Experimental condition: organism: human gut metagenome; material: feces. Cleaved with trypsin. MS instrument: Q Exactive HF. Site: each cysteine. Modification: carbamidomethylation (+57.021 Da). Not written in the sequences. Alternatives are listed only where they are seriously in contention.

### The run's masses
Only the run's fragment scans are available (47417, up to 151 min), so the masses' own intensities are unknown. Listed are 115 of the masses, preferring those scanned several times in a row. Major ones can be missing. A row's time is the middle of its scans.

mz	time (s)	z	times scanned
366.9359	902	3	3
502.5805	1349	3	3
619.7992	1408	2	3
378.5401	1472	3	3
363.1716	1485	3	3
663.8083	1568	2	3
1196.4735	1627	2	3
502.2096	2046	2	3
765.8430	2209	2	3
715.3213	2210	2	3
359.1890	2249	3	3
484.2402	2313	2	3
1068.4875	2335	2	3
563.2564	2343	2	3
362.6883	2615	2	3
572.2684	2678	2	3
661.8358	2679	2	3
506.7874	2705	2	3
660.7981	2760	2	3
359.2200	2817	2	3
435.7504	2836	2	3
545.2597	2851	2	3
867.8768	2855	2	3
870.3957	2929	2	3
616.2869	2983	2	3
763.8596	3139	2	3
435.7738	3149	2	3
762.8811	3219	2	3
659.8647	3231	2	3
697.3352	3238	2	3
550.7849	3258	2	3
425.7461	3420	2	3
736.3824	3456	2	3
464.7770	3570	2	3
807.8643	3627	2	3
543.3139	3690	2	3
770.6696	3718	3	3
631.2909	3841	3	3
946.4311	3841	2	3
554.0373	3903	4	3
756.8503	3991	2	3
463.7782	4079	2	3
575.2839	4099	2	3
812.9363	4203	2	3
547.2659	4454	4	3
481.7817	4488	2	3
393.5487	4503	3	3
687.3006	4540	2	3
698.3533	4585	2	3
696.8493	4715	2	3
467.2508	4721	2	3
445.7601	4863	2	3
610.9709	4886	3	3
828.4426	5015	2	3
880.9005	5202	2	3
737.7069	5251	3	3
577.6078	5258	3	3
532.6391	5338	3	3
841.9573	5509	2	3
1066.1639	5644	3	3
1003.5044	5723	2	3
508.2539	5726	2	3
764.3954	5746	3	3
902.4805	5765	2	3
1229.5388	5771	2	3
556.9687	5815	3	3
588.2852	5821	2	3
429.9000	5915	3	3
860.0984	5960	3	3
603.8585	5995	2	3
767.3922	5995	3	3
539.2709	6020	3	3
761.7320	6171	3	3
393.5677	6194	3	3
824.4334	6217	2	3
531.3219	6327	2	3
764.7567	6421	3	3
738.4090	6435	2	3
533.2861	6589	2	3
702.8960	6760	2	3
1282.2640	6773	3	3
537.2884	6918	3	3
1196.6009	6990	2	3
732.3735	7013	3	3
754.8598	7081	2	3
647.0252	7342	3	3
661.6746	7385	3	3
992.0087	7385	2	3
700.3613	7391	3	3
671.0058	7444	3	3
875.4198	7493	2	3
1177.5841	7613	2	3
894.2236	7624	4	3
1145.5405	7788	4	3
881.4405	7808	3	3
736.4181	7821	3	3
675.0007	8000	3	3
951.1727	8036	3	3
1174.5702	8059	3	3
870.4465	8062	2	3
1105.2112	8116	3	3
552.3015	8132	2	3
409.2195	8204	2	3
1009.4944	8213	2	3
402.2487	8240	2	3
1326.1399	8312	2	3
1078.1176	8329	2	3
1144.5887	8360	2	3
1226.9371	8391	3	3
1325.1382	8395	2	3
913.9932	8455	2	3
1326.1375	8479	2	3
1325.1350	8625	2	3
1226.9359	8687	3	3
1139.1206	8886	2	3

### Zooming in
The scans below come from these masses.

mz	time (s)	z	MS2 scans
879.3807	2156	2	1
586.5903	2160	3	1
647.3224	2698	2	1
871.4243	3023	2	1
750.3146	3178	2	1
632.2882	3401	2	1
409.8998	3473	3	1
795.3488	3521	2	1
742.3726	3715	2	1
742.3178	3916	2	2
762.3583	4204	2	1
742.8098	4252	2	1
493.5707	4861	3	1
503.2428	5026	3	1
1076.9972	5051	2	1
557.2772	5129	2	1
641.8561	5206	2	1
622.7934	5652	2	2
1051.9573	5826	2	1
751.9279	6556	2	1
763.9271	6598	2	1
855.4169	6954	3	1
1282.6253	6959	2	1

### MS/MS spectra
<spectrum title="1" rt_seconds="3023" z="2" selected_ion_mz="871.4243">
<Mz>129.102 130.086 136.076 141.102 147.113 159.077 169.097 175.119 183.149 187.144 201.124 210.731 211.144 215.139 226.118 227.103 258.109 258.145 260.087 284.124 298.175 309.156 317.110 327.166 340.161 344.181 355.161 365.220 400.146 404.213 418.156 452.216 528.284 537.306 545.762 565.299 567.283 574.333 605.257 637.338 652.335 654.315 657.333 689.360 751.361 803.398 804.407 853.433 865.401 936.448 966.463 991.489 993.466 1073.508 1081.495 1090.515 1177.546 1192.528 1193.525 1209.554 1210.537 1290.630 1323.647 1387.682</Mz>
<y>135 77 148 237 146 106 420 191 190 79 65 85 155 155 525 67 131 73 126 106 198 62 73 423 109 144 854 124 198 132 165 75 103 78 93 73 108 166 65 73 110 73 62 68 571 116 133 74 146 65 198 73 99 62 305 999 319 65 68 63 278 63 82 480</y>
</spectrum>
Fragment matches: y11 1090.52, b4 355.16, y7 751.36, b3 226.12, y14 1387.68, a4 327.17, b2 169.10, y12 1177.55, a2 141.10, internal PLS 298.18, internal PL-CO 183.15, internal PL 211.14, imm(Y) 136.08, y1 147.11, y8 865.40, y1-H2O 129.10, y4 404.21, internal AGE 258.11, b7 652.34, internal PGAN 340.16, y5 567.28, internal GEP 284.12, y10 993.47, y11^2 545.76, a6 537.31, y1-NH3 130.09, b5 452.22, b11 991.49, y2-H2O 258.15, y6 654.32, b6 565.30, internal EP 227.10, y9 936.45, internal PSYGAE 605.26, internal LS 201.12, y13 1290.63
Matches:
1. PAGEPLSPGANPSYGAEK	99%

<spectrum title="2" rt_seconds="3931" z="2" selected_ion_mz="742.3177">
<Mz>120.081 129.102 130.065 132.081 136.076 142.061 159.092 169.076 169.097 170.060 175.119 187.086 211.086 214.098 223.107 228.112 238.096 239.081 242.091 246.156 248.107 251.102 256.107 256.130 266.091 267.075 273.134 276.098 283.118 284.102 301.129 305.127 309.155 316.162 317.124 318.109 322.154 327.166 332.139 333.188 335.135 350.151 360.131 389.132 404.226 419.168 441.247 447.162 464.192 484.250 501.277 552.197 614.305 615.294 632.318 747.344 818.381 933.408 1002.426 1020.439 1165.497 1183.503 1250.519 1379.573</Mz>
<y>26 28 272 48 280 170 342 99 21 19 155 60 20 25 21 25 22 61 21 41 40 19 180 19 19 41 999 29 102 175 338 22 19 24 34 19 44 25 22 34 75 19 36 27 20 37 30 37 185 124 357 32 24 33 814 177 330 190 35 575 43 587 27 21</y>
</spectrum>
Fragment matches: a2 273.13, y6 632.32, y11 1183.50, y10 1020.44, y5 501.28, imm(W) 159.09, b2 301.13, y8 818.38, imm(Y) 136.08, y9 933.41, b3 464.19, y7 747.34, b2-NH3 284.10, y1 175.12, y5-NH3 484.25, b2-H2O 283.12, internal WY-CO 322.15, y11-H2O 1165.50, y2 246.16, b3-NH3 447.16, y10-H2O 1002.43, y3 333.19, y6-NH3 615.29, internal SDAD 389.13, internal PASA 327.17, y6-H2O 614.31, y3-NH3 316.16, internal YS-CO 223.11, internal PA 169.10, y4 404.23, internal PAS 256.13, internal WY 350.15, internal YS 251.10, internal ADM 318.11
Matches:
1. NWYSDADMPASAR	98%

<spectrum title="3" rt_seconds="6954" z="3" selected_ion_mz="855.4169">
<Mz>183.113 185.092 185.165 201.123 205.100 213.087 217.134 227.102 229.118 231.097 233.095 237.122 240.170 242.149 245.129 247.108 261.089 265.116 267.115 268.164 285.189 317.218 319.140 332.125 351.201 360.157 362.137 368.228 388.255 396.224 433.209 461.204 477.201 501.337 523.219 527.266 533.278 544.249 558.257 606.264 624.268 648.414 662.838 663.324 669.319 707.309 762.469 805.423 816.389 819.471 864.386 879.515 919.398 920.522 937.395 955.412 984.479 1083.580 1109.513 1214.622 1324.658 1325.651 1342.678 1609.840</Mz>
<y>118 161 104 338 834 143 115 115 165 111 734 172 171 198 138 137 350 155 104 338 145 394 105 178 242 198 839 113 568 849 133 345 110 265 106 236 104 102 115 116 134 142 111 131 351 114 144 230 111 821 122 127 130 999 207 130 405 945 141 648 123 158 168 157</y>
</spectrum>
Fragment matches: y9 920.52, y10 1083.58, internal PGLQ 396.22, b3 362.14, a2 205.10, y8 819.47, b2 233.10, y11 1214.62, y4 388.26, y3 317.22, internal ME 261.09, b4 461.20, internal EV-CO 201.12, internal PGL 268.16, y5 501.34, internal PGLQM 527.27, y15^2 805.42, b8-H2O 937.40, internal LQ 242.15, internal MEV 360.16, internal YT-CO 237.12, y12 1342.68, internal EV 229.12, y12-NH3 1325.65, y15 1609.84, internal YT 265.12, internal TE-H2O 213.09, internal YT-H2O 247.11, b5 624.27, a4 433.21, y12-NH3^2 663.32, b8 955.41, y12-H2O 1324.66, b5-H2O 606.26, internal EP 227.10, b6-H2O 707.31, y12-H2O^2 662.84, internal TE 231.10, internal MEVY 523.22, internal GNF 319.14
Matches:
1. TMEVYTTEPGLQMYTGNFLAGIK	99%

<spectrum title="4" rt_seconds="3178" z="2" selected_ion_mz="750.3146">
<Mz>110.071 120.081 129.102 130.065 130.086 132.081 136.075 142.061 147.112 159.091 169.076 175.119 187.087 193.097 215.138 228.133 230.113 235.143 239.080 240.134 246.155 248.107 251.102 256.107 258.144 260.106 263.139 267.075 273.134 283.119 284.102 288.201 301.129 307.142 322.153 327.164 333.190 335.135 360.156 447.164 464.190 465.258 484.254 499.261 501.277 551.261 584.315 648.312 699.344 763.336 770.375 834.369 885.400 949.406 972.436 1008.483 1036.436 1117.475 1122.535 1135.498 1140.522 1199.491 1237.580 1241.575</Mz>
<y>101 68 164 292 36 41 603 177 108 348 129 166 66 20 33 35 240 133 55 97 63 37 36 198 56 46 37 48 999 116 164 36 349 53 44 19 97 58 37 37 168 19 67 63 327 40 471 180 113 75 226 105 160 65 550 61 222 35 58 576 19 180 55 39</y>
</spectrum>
Relative to scan 2, the neutral mass is about 15.99 Da heavier. Recurring here: scan 2's b2, b3, y1, y2, y3 and y5. Moved by the same mass: scan 2's y6 to 648.31, y7 to 763.34, y8 to 834.37, y9 to 949.41, y10 to 1036.44.
Fragment matches: a2 273.13, imm(Y) 136.08, y11-CH4SO 1135.50, y10-CH4SO 972.44, y6-CH4SO 584.32, b2 301.13, imm(W) 159.09, y5 501.28, internal ASA 230.11, y8-CH4SO 770.38, y10 1036.44, y6 648.31, y11 1199.49, b3 464.19, y1 175.12, b2-NH3 284.10, y9-CH4SO 885.40, b2-H2O 283.12, y7-CH4SO 699.34, y8 834.37, y3 333.19, y7 763.34, y5-NH3 484.25, y9 949.41, y2 246.16, b3-NH3 447.16, internal YS 251.10, internal PASA 327.16
Matches:
1. NWYSDADM[+15.9949]PASAR	99%

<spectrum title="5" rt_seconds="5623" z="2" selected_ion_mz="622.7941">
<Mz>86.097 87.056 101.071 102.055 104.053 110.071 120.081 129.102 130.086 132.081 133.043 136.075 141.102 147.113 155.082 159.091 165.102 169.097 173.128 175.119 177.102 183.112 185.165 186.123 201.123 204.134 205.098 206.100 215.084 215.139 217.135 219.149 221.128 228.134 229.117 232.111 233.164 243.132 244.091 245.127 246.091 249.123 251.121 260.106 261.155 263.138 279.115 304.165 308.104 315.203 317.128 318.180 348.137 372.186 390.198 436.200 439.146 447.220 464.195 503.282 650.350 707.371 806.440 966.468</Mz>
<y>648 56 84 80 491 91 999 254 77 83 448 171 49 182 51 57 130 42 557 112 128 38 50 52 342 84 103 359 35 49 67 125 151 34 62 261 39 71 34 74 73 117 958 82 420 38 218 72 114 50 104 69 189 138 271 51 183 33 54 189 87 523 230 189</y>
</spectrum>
Fragment matches: imm(F) 120.08, a2 251.12, imm(L/I) 86.10, y7 707.37, imm(M) 104.05, imm(C(cam)) 133.04, y3 261.16, y4 390.20, internal CV-CO 232.11, y1-H2O 129.10, y8 806.44, b2 279.12, y5 503.28, y9 966.47, b3 439.15, y1 147.11, y4-H2O 372.19, internal GF-CO 177.10, internal FC 308.10, internal CVG 317.13, internal GF 205.10, y6 650.35, y2 204.13, internal CV 260.11, imm(E) 102.06, y1-NH3 130.09, internal VGF 304.17, internal LE 243.13, internal GFL 318.18, internal FCVG 464.20, y2-H2O 186.12, internal LE-CO 215.14, internal EGG 244.09, internal GFLE 447.22
Matches:
1. MFCVGFLEGGK	99%

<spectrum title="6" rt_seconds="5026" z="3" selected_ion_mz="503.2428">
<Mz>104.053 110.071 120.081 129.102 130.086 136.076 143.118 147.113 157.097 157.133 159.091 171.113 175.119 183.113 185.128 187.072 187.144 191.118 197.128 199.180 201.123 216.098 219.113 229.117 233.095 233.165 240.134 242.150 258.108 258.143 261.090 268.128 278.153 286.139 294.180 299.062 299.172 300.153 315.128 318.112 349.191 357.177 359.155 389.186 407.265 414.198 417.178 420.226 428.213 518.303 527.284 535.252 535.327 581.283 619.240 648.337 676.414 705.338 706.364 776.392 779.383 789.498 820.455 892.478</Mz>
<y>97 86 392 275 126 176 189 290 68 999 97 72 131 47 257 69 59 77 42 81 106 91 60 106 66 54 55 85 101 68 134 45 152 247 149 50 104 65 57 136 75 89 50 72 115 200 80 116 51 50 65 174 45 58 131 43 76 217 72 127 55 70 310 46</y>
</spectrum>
Fragment matches: y1 147.11, y1-H2O 129.10, internal EGV 286.14, y5 535.25, y2 278.15, b3 318.11, b2 261.09, b6 619.24, y8 776.39, y1-NH3 130.09, y4 420.23, internal DAA 258.11, imm(M) 104.05, internal DIAG 357.18, internal IAG 242.15, b4 417.18, y3 349.19, a4 389.19, a2 233.10, internal DIA 300.15, internal GVSD 359.16, y5^2 268.13, y6 648.34
Matches:
1. MEGVSDIAGIDAAMK	99%

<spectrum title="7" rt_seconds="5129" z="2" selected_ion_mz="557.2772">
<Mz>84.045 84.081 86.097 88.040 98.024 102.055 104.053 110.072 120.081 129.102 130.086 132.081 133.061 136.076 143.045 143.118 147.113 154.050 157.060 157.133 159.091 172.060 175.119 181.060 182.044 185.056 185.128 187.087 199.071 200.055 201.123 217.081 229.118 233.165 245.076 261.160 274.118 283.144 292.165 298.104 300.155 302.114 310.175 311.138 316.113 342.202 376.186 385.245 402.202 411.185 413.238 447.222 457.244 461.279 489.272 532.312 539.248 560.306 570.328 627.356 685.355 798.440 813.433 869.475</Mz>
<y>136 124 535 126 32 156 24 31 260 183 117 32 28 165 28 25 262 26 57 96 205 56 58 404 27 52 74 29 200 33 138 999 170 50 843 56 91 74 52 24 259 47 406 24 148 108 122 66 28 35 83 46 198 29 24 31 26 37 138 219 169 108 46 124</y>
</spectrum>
Fragment matches: a2 217.08, b2 245.08, imm(L/I) 86.10, y2 310.18, y1 147.11, imm(F) 120.08, internal ALD 300.16, y3 457.24, y1-H2O 129.10, internal LD 229.12, y5 685.36, imm(Y) 136.08, imm(E) 102.06, b3 316.11, y4 570.33, internal LD-CO 201.12, imm(E-H2O) 84.05, a1 88.04, y7 869.48, imm(K-NH3) 84.08, internal DLF 376.19, y1-NH3 130.09, internal LDL 342.20, y6 798.44, internal AL-CO 157.13, internal ALDL 413.24, internal AL 185.13, internal FY-CO 283.14, internal LF 261.16, y2-H2O 292.17, internal LF-CO 233.17, b4-H2O 411.19, internal DLFY 539.25, b3-H2O 298.10, internal LDLF 489.27, internal FY 311.14
Matches:
1. DEALDLFYK	99%

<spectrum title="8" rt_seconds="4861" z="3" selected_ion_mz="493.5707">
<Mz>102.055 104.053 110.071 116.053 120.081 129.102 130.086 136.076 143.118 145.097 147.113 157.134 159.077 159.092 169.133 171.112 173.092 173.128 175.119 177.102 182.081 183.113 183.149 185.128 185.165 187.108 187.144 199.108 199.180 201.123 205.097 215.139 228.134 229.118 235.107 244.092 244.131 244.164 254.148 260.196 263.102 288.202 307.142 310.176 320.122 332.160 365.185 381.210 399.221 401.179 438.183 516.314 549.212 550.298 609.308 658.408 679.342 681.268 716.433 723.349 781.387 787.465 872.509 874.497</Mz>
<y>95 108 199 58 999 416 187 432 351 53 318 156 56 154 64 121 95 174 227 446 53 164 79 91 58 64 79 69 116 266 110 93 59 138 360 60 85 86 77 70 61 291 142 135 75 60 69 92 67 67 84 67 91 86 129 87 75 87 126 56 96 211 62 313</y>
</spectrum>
Fragment matches: y1-H2O 129.10, a2 143.12, y1 147.11, y1-NH3 130.09, y2 307.14, b2 171.11, imm(M) 104.05, imm(E) 102.06, y4-NH3 549.21, y5 681.27, a3 244.16, y3 438.18, b3-H2O 254.15
Matches:
1. GLTAAIEAADQMCK	90%

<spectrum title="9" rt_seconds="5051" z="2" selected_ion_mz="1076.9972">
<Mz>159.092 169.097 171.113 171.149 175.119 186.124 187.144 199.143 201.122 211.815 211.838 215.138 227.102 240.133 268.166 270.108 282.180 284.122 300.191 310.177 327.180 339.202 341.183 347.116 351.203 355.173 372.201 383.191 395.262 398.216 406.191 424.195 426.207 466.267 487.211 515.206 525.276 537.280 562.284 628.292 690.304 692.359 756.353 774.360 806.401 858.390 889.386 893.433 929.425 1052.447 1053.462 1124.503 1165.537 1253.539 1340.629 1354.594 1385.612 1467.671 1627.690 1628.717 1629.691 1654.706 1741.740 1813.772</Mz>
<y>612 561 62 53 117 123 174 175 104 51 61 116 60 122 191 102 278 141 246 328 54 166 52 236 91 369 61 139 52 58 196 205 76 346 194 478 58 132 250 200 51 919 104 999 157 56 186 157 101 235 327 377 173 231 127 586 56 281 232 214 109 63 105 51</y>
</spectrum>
Fragment matches: y6 692.36, imm(W) 159.09, y12 1354.59, internal PAWC 515.21, y10 1124.50, internal PAW 355.17, y4 466.27, y2 310.18, y9 1053.46, y13 1467.67, y14 1627.69, y11 1253.54, internal PAWCI 628.29, b3 268.17, b4 339.20, y7 806.40, y8 893.43, internal PEG 284.12, internal PEGV 383.19, internal APA 240.13, b2 171.11, b5 525.28, y15 1813.77
Matches:
1. VAPAWCITEACSNPEGVYK as its M+1 isotope	99%

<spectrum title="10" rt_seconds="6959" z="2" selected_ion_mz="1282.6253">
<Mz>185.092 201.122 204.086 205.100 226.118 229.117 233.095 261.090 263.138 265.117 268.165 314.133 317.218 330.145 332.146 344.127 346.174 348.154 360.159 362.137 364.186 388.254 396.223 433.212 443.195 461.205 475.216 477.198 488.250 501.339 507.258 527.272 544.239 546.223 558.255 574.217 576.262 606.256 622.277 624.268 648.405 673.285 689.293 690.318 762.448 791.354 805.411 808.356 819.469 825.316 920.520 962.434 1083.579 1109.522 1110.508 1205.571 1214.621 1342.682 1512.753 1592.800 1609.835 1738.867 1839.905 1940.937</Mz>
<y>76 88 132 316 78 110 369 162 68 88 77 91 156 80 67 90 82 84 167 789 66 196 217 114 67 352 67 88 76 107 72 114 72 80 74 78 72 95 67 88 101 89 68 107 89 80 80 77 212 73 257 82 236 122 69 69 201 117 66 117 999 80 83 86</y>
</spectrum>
The same neutral mass as scan 3, at another charge and at about the same time. The peaks in common include that scan's y4, y5, y8, y9, y10, y11, y12 and y15.
Fragment matches: y15 1609.84, b3 362.14, b2 233.10, b4 461.21, a2 205.10, y9 920.52, y10 1083.58, internal PGLQ 396.22, y8 819.47, y11 1214.62, y4 388.25, internal MEV 360.16, internal ME 261.09, y3 317.22, y15-NH3 1592.80, y12 1342.68, a4 433.21, internal EV 229.12, y5 501.34, y6 648.41, b5-H2O 606.26, internal TTE-H2O 314.13, b3-H2O 344.13, y7 762.45, internal EV-CO 201.12, internal YT 265.12, b5 624.27, internal VYT-H2O 346.17, y16 1738.87, internal PGL 268.17, b7-H2O 808.36, internal VY 263.14, b4-H2O 443.20, internal TTE 332.15, internal VYT 364.19
Matches:
1. TMEVYTTEPGLQMYTGNFLAGIK	99%

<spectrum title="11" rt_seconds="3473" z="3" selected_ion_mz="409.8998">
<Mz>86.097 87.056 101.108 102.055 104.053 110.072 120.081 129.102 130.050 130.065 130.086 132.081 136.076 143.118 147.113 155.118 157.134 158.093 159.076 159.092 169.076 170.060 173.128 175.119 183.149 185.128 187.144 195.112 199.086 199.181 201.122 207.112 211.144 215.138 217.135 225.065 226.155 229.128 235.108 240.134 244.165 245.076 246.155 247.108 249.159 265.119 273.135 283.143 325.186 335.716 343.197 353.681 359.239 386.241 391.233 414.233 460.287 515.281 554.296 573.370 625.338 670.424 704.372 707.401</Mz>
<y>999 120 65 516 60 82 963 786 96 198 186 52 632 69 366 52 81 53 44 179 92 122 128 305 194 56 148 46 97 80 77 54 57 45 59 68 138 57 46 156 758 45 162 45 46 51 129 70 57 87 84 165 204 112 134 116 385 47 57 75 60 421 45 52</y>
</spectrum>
Fragment matches: imm(L/I) 86.10, imm(E) 102.06, y6 670.42, y4 460.29, y1 175.12, y3 359.24, imm(W) 159.09, y2 246.16, a2 273.14, a1 87.06, y6^2 335.72, y5 573.37, imm(K) 101.11, y2-NH3 229.13, y1-NH3 158.09
Matches:
1. NWEKPITIAR	99%

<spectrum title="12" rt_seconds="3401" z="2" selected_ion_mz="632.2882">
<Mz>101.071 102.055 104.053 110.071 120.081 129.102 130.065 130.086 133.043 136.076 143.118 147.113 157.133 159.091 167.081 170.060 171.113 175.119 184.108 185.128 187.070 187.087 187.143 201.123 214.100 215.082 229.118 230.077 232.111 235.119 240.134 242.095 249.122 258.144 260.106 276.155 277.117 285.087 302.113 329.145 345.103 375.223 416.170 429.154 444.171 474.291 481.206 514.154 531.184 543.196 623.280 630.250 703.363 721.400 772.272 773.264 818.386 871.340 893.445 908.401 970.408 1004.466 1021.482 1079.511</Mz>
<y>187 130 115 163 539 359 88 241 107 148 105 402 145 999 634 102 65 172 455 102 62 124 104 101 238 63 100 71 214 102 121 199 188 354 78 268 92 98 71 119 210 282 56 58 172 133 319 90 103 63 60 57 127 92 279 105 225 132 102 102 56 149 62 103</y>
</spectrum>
Fragment matches: imm(W) 159.09, y1 147.11, y1-H2O 129.10, y2-H2O 258.14, y3 375.22, b6-H2O 772.27, y2 276.16, y1-NH3 130.09, y7 818.39, a2 232.11, internal DND 345.10, b2-H2O 242.10, a1 101.07, internal DNDV 444.17, y8 1004.47, y4 474.29, b7-H2O 871.34, imm(E) 102.06, y6 703.36, internal NDV 329.15, imm(M) 104.05, internal WDND 531.18, internal VE-CO 201.12, internal VE 229.12, b2 260.11, internal WD 302.11, internal DN 230.08, b4-H2O 543.20, precursor-H2O^2 623.28, b3-NH3 429.15, b8-H2O 970.41
Matches:
1. QMWDNDVVEK	99%

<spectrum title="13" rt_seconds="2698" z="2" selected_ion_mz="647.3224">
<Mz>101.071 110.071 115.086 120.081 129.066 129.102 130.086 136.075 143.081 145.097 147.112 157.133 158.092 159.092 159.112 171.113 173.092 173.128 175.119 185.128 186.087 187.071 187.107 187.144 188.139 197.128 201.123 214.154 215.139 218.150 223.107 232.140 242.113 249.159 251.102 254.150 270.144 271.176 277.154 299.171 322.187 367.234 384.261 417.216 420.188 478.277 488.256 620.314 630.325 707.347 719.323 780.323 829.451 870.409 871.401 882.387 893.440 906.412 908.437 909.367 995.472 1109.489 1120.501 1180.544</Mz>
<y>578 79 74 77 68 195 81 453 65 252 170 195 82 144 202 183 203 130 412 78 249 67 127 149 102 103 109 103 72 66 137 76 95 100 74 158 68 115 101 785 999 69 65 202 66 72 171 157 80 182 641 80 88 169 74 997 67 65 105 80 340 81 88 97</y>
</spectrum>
Fragment matches: y8 882.39, b3 299.17, y7 719.32, imm(Q) 101.07, imm(Y) 136.08, y1 175.12, y9 995.47, y4 417.22, b2 171.11, y5 488.26, a3 271.18, y11 1180.54, y1-NH3 158.09
Matches:
1. IGQIYACAGANR	50%
2. IGQLYACAGANR	50%

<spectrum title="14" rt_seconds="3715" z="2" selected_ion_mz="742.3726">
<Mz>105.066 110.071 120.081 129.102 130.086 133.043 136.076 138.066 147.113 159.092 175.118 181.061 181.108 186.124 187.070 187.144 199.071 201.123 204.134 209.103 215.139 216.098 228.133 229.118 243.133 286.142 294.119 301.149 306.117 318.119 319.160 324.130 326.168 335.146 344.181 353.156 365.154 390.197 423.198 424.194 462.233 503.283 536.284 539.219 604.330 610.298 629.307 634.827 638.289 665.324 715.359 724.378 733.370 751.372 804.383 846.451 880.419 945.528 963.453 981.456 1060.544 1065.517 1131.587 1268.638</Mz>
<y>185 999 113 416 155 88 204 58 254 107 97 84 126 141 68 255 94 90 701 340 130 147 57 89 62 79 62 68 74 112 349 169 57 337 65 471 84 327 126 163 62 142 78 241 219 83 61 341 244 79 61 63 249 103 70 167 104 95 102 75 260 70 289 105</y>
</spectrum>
Fragment matches: imm(H) 110.07, y2 204.13, b3 353.16, y1-H2O 129.10, y3 319.16, y12^2 634.83, internal HA 209.10, b3-H2O 335.15, y4 390.20, y11 1131.59, y10 1060.54, internal TL-CO 187.14, y1 147.11, y7 733.37, b6 638.29, b5 539.22, y6 604.33, internal HAD 324.13, y8 846.45, b4 424.19, y1-NH3 130.09, b2 216.10, y5 503.28, y2-H2O 186.12, internal TL 215.14, internal HA-CO 181.11, internal HADV 423.20, y12 1268.64, b8 880.42, b7 751.37, b9-H2O 963.45, y9 945.53, b2-NH3 199.07, internal ADV 286.14, b9 981.46, y3-H2O 301.15, internal AD 187.07, internal IET 344.18, internal IE 243.13, y7-H2O 715.36, internal IET-H2O 326.17
Matches:
1. SQHADVIETLADGK	99%

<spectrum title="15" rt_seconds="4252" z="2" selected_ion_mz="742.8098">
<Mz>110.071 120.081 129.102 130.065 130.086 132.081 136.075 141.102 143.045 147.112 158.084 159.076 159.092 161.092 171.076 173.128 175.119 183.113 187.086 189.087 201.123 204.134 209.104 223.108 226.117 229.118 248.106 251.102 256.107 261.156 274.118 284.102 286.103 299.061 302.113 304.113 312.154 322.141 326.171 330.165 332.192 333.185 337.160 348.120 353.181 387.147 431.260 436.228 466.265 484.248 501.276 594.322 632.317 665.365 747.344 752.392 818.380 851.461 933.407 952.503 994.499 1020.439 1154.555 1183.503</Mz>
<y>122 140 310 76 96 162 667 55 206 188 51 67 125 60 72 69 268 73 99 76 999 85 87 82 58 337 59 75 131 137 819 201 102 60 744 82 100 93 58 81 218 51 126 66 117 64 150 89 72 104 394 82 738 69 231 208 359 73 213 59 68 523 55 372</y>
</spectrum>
Compared with scan 2, this peptide measures about 0.98 Da heavier. Recurring here: that scan's y3, y5, y6, y7, y8, y9, y10 and y11. Shifted by that mass: scan 2's b2 to 302.11.
Fragment matches: a2 274.12, b2 302.11, y6 632.32, imm(Y) 136.08, y10 1020.44, y5 501.28, y11 1183.50, y8 818.38, y1 175.12, y7 747.34, y9 933.41, b2-H2O 284.10, imm(W) 159.09, y5-NH3 484.25, internal YS-CO 223.11, internal YS 251.10, internal AS 159.08, y3 333.19
Matches:
1. N[+0.9840]WYSDADMPASAR	98%

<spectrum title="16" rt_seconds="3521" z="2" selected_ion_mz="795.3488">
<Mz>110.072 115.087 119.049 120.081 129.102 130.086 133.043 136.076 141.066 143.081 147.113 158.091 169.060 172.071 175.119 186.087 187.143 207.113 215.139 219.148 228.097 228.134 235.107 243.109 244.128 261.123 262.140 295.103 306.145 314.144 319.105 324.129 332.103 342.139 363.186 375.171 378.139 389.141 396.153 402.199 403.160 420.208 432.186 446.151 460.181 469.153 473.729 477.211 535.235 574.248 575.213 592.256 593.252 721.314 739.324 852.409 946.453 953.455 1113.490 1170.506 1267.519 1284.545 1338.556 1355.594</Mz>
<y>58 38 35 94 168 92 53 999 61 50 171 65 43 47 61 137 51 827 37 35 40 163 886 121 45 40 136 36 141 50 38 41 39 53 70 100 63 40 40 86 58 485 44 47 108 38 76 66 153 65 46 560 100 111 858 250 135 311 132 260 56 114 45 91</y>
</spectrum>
Fragment matches: imm(Y) 136.08, b2 235.11, y7 739.32, a2 207.11, y6 592.26, y4 420.21, y9 953.46, y8 852.41, y1 147.11, y1-H2O 129.10, y5 535.24, b3 306.15, internal AN 186.09, y2 262.14, y10 1113.49, internal ANG 243.11, y12 1284.55, y7-H2O 721.31, b5-NH3 460.18, internal CTI 375.17, imm(F) 120.08, y1-NH3 130.09, y13 1355.59, y4-H2O 402.20, y3 363.19, b5 477.21, y6-H2O 574.25, internal AN-CO 158.09, b4-NH3 403.16, y12-NH3 1267.52, imm(C(cam)) 133.04, internal TI-CO 187.14, internal AANG 314.14, internal AA 143.08, internal NG 172.07, y13-NH3 1338.56, y2-H2O 244.13, internal NGC 332.10, internal AA-CO 115.09, internal GCT 319.11, internal TI 215.14
Matches:
1. YAANGCTIFGDGTDK	99%

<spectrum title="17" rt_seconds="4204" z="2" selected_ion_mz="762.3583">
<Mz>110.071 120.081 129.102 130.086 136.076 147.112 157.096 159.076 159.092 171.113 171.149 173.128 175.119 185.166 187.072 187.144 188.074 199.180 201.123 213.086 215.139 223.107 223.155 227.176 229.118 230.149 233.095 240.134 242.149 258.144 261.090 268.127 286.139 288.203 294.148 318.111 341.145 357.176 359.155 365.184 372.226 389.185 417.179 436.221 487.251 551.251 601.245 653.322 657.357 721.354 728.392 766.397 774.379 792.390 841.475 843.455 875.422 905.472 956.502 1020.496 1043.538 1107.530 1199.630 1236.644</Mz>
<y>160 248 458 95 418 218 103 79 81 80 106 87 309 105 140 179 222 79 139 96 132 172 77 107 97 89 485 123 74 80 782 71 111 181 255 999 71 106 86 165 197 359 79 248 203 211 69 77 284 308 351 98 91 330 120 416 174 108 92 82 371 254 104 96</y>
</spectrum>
Compared with scan 6, this peptide measures about 16.00 Da heavier. Shared peaks include scan 6's b2, b3, b4 and y1. Moved by the same mass: that scan's y2 to 294.15, y3 to 365.18, y4 to 436.22, y5 to 551.25, y8 to 792.39.
Fragment matches: b3 318.11, b2 261.09, a2 233.10, y1-H2O 129.10, y11-CH4SO 1043.54, a4 389.19, y8-CH4SO 728.39, y8 792.39, y7 721.35, y7-CH4SO 657.36, y2 294.15, y11 1107.53, y4 436.22, y1 147.11, y5 551.25, y5-CH4SO 487.25, y4-CH4SO 372.23, y3 365.18, y9-CH4SO 841.48, internal EGV 286.14, y9 905.47, internal DIAG 357.18, y13-CH4SO 1199.63, y1-NH3 130.09, y10-CH4SO 956.50, y8-H2O 774.38, y2-CH4SO 230.15, internal GVSD 359.16, y10 1020.50, b4 417.18, internal IAG 242.15, internal EGV-H2O 268.13
Matches:
1. MEGVSDIAGIDAAM[+15.9949]K	99%

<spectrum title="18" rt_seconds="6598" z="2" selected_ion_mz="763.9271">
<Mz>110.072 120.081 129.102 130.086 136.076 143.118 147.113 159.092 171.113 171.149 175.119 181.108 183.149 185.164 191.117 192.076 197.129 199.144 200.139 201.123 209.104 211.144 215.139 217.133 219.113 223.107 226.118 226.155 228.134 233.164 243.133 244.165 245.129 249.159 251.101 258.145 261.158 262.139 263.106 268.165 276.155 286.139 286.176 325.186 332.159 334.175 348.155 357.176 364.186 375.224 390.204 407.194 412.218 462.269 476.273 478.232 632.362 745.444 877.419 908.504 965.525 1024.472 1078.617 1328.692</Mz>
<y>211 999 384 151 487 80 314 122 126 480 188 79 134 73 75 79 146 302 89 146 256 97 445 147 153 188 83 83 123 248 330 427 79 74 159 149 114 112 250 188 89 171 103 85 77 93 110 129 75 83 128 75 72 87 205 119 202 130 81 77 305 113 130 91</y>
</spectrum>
Fragment matches: imm(Y) 136.08, a2 171.15, y1-H2O 129.10, y1 147.11, y9 965.53, b2 199.14, y4 476.27, y6 632.36, b3-H2O 268.17, y1-NH3 130.09, internal GVT 258.15, y10 1078.62, y7 745.44, y2 262.14, b3 286.18, internal YLG 334.18, y12 1328.69, y3 375.22, y8 908.50, internal SYL 364.19
Matches:
1. VVSYLGYLGVTLDK	99%

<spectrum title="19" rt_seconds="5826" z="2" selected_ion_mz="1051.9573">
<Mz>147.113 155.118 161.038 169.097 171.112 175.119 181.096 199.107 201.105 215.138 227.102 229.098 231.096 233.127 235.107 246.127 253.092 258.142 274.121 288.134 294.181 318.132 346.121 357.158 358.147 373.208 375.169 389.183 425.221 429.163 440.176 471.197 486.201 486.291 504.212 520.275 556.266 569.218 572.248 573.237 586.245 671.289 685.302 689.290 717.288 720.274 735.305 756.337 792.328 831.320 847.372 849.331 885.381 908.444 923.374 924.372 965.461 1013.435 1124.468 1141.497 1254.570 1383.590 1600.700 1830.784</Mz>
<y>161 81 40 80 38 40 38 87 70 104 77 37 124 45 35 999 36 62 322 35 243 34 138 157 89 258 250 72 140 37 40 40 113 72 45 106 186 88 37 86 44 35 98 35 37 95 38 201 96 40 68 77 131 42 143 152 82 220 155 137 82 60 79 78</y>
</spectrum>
Fragment matches: a2 246.13, b2 274.12, b3 375.17, y2 294.18, y9 1013.44, y6 756.34, y4 556.27, y1 147.11, b3-H2O 357.16, y10-NH3 1124.47, y3 425.22, internal ESE 346.12, y10 1141.50, y7 885.38, internal TE 231.10, b4-H2O 486.20, internal IT 215.14, y5 685.30, b6 720.27, b5-H2O 573.24, y11 1254.57, b7 849.33, b4 504.21, b7-H2O 831.32
Matches:
1. CITESEEIQGAEAEMMFK	99%

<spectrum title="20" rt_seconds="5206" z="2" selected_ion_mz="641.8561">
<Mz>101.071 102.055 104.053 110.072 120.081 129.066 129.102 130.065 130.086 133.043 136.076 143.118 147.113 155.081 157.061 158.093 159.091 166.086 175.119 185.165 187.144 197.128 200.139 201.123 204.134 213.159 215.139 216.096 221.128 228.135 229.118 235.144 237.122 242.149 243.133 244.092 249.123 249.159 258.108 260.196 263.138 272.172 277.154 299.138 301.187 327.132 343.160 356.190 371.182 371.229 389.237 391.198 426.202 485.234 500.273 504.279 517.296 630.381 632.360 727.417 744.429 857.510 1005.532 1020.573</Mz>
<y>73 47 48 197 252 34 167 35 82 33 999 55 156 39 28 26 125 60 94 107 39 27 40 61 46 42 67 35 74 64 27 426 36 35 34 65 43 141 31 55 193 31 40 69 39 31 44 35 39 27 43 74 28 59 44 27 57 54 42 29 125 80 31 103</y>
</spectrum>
Fragment matches: imm(Y) 136.08, a2 235.14, b2 263.14, y1-H2O 129.10, y1 147.11, internal YI-CO 249.16, y6 744.43, y8 1020.57, y1-NH3 130.09, y7 857.51, internal YIN 391.20, imm(Q) 101.07, internal YY-CO 299.14, internal EI-CO 215.14, internal IN 228.14, internal NLQE 485.23, y4 517.30, y2 260.20, y5 630.38, imm(E) 102.06, y4-NH3 500.27, y3 389.24, internal YI 277.15, internal IN-CO 200.14, internal NLQ 356.19, internal LQ 242.15, internal EI 243.13, internal QE 258.11, internal YY 327.13, b3 426.20, internal YINL 504.28, y3-H2O 371.23
Matches:
1. VYYINLQEIK	99%

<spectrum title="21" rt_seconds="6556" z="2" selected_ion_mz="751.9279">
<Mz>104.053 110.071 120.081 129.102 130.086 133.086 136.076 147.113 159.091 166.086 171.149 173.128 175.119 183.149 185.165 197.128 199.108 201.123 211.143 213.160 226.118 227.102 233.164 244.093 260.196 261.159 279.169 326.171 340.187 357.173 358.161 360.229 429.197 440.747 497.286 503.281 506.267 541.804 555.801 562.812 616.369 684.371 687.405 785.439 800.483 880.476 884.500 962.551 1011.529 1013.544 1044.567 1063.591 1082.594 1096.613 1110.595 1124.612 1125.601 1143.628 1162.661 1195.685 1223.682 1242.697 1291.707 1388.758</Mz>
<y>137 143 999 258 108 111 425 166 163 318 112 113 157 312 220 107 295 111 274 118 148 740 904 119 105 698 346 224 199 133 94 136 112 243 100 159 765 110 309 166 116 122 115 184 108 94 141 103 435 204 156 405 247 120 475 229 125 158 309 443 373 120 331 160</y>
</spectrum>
Fragment matches: imm(F) 120.08, a2 233.16, b2 261.16, y1-H2O 129.10, y1 147.11, y4 503.28, y10 1143.63, y9 1044.57, b3 360.23, y10-H2O 1125.60, b10-H2O 1096.61, y11 1242.70, y5 616.37, y6 687.41, internal DELA 429.20, y1-NH3 130.09, y7 800.48, y2 260.20, internal DEL 358.16
Matches:
1. FIVVDELALNEIK	99%

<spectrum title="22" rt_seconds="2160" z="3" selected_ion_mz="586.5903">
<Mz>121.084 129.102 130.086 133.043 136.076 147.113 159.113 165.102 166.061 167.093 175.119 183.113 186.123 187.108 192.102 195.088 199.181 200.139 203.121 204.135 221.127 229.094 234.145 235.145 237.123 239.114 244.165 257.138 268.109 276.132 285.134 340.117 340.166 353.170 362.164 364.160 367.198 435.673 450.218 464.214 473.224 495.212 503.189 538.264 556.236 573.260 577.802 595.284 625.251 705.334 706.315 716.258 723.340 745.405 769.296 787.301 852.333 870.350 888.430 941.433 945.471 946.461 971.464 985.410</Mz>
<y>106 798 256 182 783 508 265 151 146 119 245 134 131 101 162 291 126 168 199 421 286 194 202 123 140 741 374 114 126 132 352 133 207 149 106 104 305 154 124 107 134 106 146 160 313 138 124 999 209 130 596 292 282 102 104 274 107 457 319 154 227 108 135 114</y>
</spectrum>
Fragment matches: y6 595.28, y1-H2O 129.10, imm(Y) 136.08, b2 239.11, y7-NH3 706.32, y1 147.11, b8-H2O 870.35, y2 204.14, b5 556.24, y3 367.20, b6 716.26, y7 723.34, b7 787.30, y1-NH3 130.09, b3 340.17, internal GGN 229.09, imm(C(cam)) 133.04, y5 538.26, b8-H2O^2 435.67, y9 971.46, internal FQ 276.13, y2-H2O 186.12, y4-NH3 464.21, b7-H2O 769.30, y2-NH3 187.11
Matches:
1. THTTDCATFQGGNYGK	99%

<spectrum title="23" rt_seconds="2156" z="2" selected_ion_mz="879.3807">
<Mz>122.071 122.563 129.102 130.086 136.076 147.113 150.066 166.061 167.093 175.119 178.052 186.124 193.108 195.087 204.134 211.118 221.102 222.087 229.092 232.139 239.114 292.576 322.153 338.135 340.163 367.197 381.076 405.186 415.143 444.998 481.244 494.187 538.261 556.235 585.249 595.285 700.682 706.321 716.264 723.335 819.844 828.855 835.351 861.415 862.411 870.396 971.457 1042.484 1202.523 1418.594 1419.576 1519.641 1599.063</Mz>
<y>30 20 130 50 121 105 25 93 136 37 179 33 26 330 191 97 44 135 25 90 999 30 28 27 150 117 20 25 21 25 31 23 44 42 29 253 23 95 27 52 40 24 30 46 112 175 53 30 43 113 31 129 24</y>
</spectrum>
The same neutral mass as scan 22, at another charge and at about the same time. Recurring here: that scan's b6, y1, y2, y3, y5, y6, y7 and y9.
Fragment matches: b2 239.11, y6 595.29, y2 204.13, y8 870.40, b3 340.16, y1-H2O 129.10, y14 1519.64, imm(Y) 136.08, y3 367.20, y13 1418.59, y1 147.11, a2 211.12, y7-NH3 706.32, y9 971.46, y7 723.34, y1-NH3 130.09, b2-H2O 221.10, y5 538.26, y11 1202.52, b5 556.24, y15-H2O^2 819.84, y2-H2O 186.12, y4 481.24, y10 1042.48, b3-H2O 322.15, b6 716.26, internal GGN 229.09, y15^2 828.86
Matches:
1. THTTDCATFQGGNYGK	99%

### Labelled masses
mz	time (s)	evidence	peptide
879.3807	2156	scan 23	THTTDCATFQGGNYGK
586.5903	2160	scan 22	THTTDCATFQGGNYGK
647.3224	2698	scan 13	IGQIYACAGANR (I or L uncertain)
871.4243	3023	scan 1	PAGEPLSPGANPSYGAEK
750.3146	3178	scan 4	NWYSDADM[+15.9949]PASAR
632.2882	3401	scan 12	QMWDNDVVEK
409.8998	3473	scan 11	NWEKPITIAR
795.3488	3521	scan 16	YAANGCTIFGDGTDK
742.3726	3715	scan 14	SQHADVIETLADGK
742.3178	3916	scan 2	NWYSDADMPASAR
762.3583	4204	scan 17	MEGVSDIAGIDAAM[+15.9949]K
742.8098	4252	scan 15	N[+0.9840]WYSDADMPASAR
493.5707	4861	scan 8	GLTAAIEAADQMCK
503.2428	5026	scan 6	MEGVSDIAGIDAAMK
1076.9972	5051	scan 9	VAPAWCITEACSNPEGVYK as its M+1 isotope
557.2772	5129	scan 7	DEALDLFYK
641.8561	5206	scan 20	VYYINLQEIK
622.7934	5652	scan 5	MFCVGFLEGGK
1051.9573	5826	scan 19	CITESEEIQGAEAEMMFK
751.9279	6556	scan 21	FIVVDELALNEIK
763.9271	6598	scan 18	VVSYLGYLGVTLDK
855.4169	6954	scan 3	TMEVYTTEPGLQMYTGNFLAGIK
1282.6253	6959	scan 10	TMEVYTTEPGLQMYTGNFLAGIK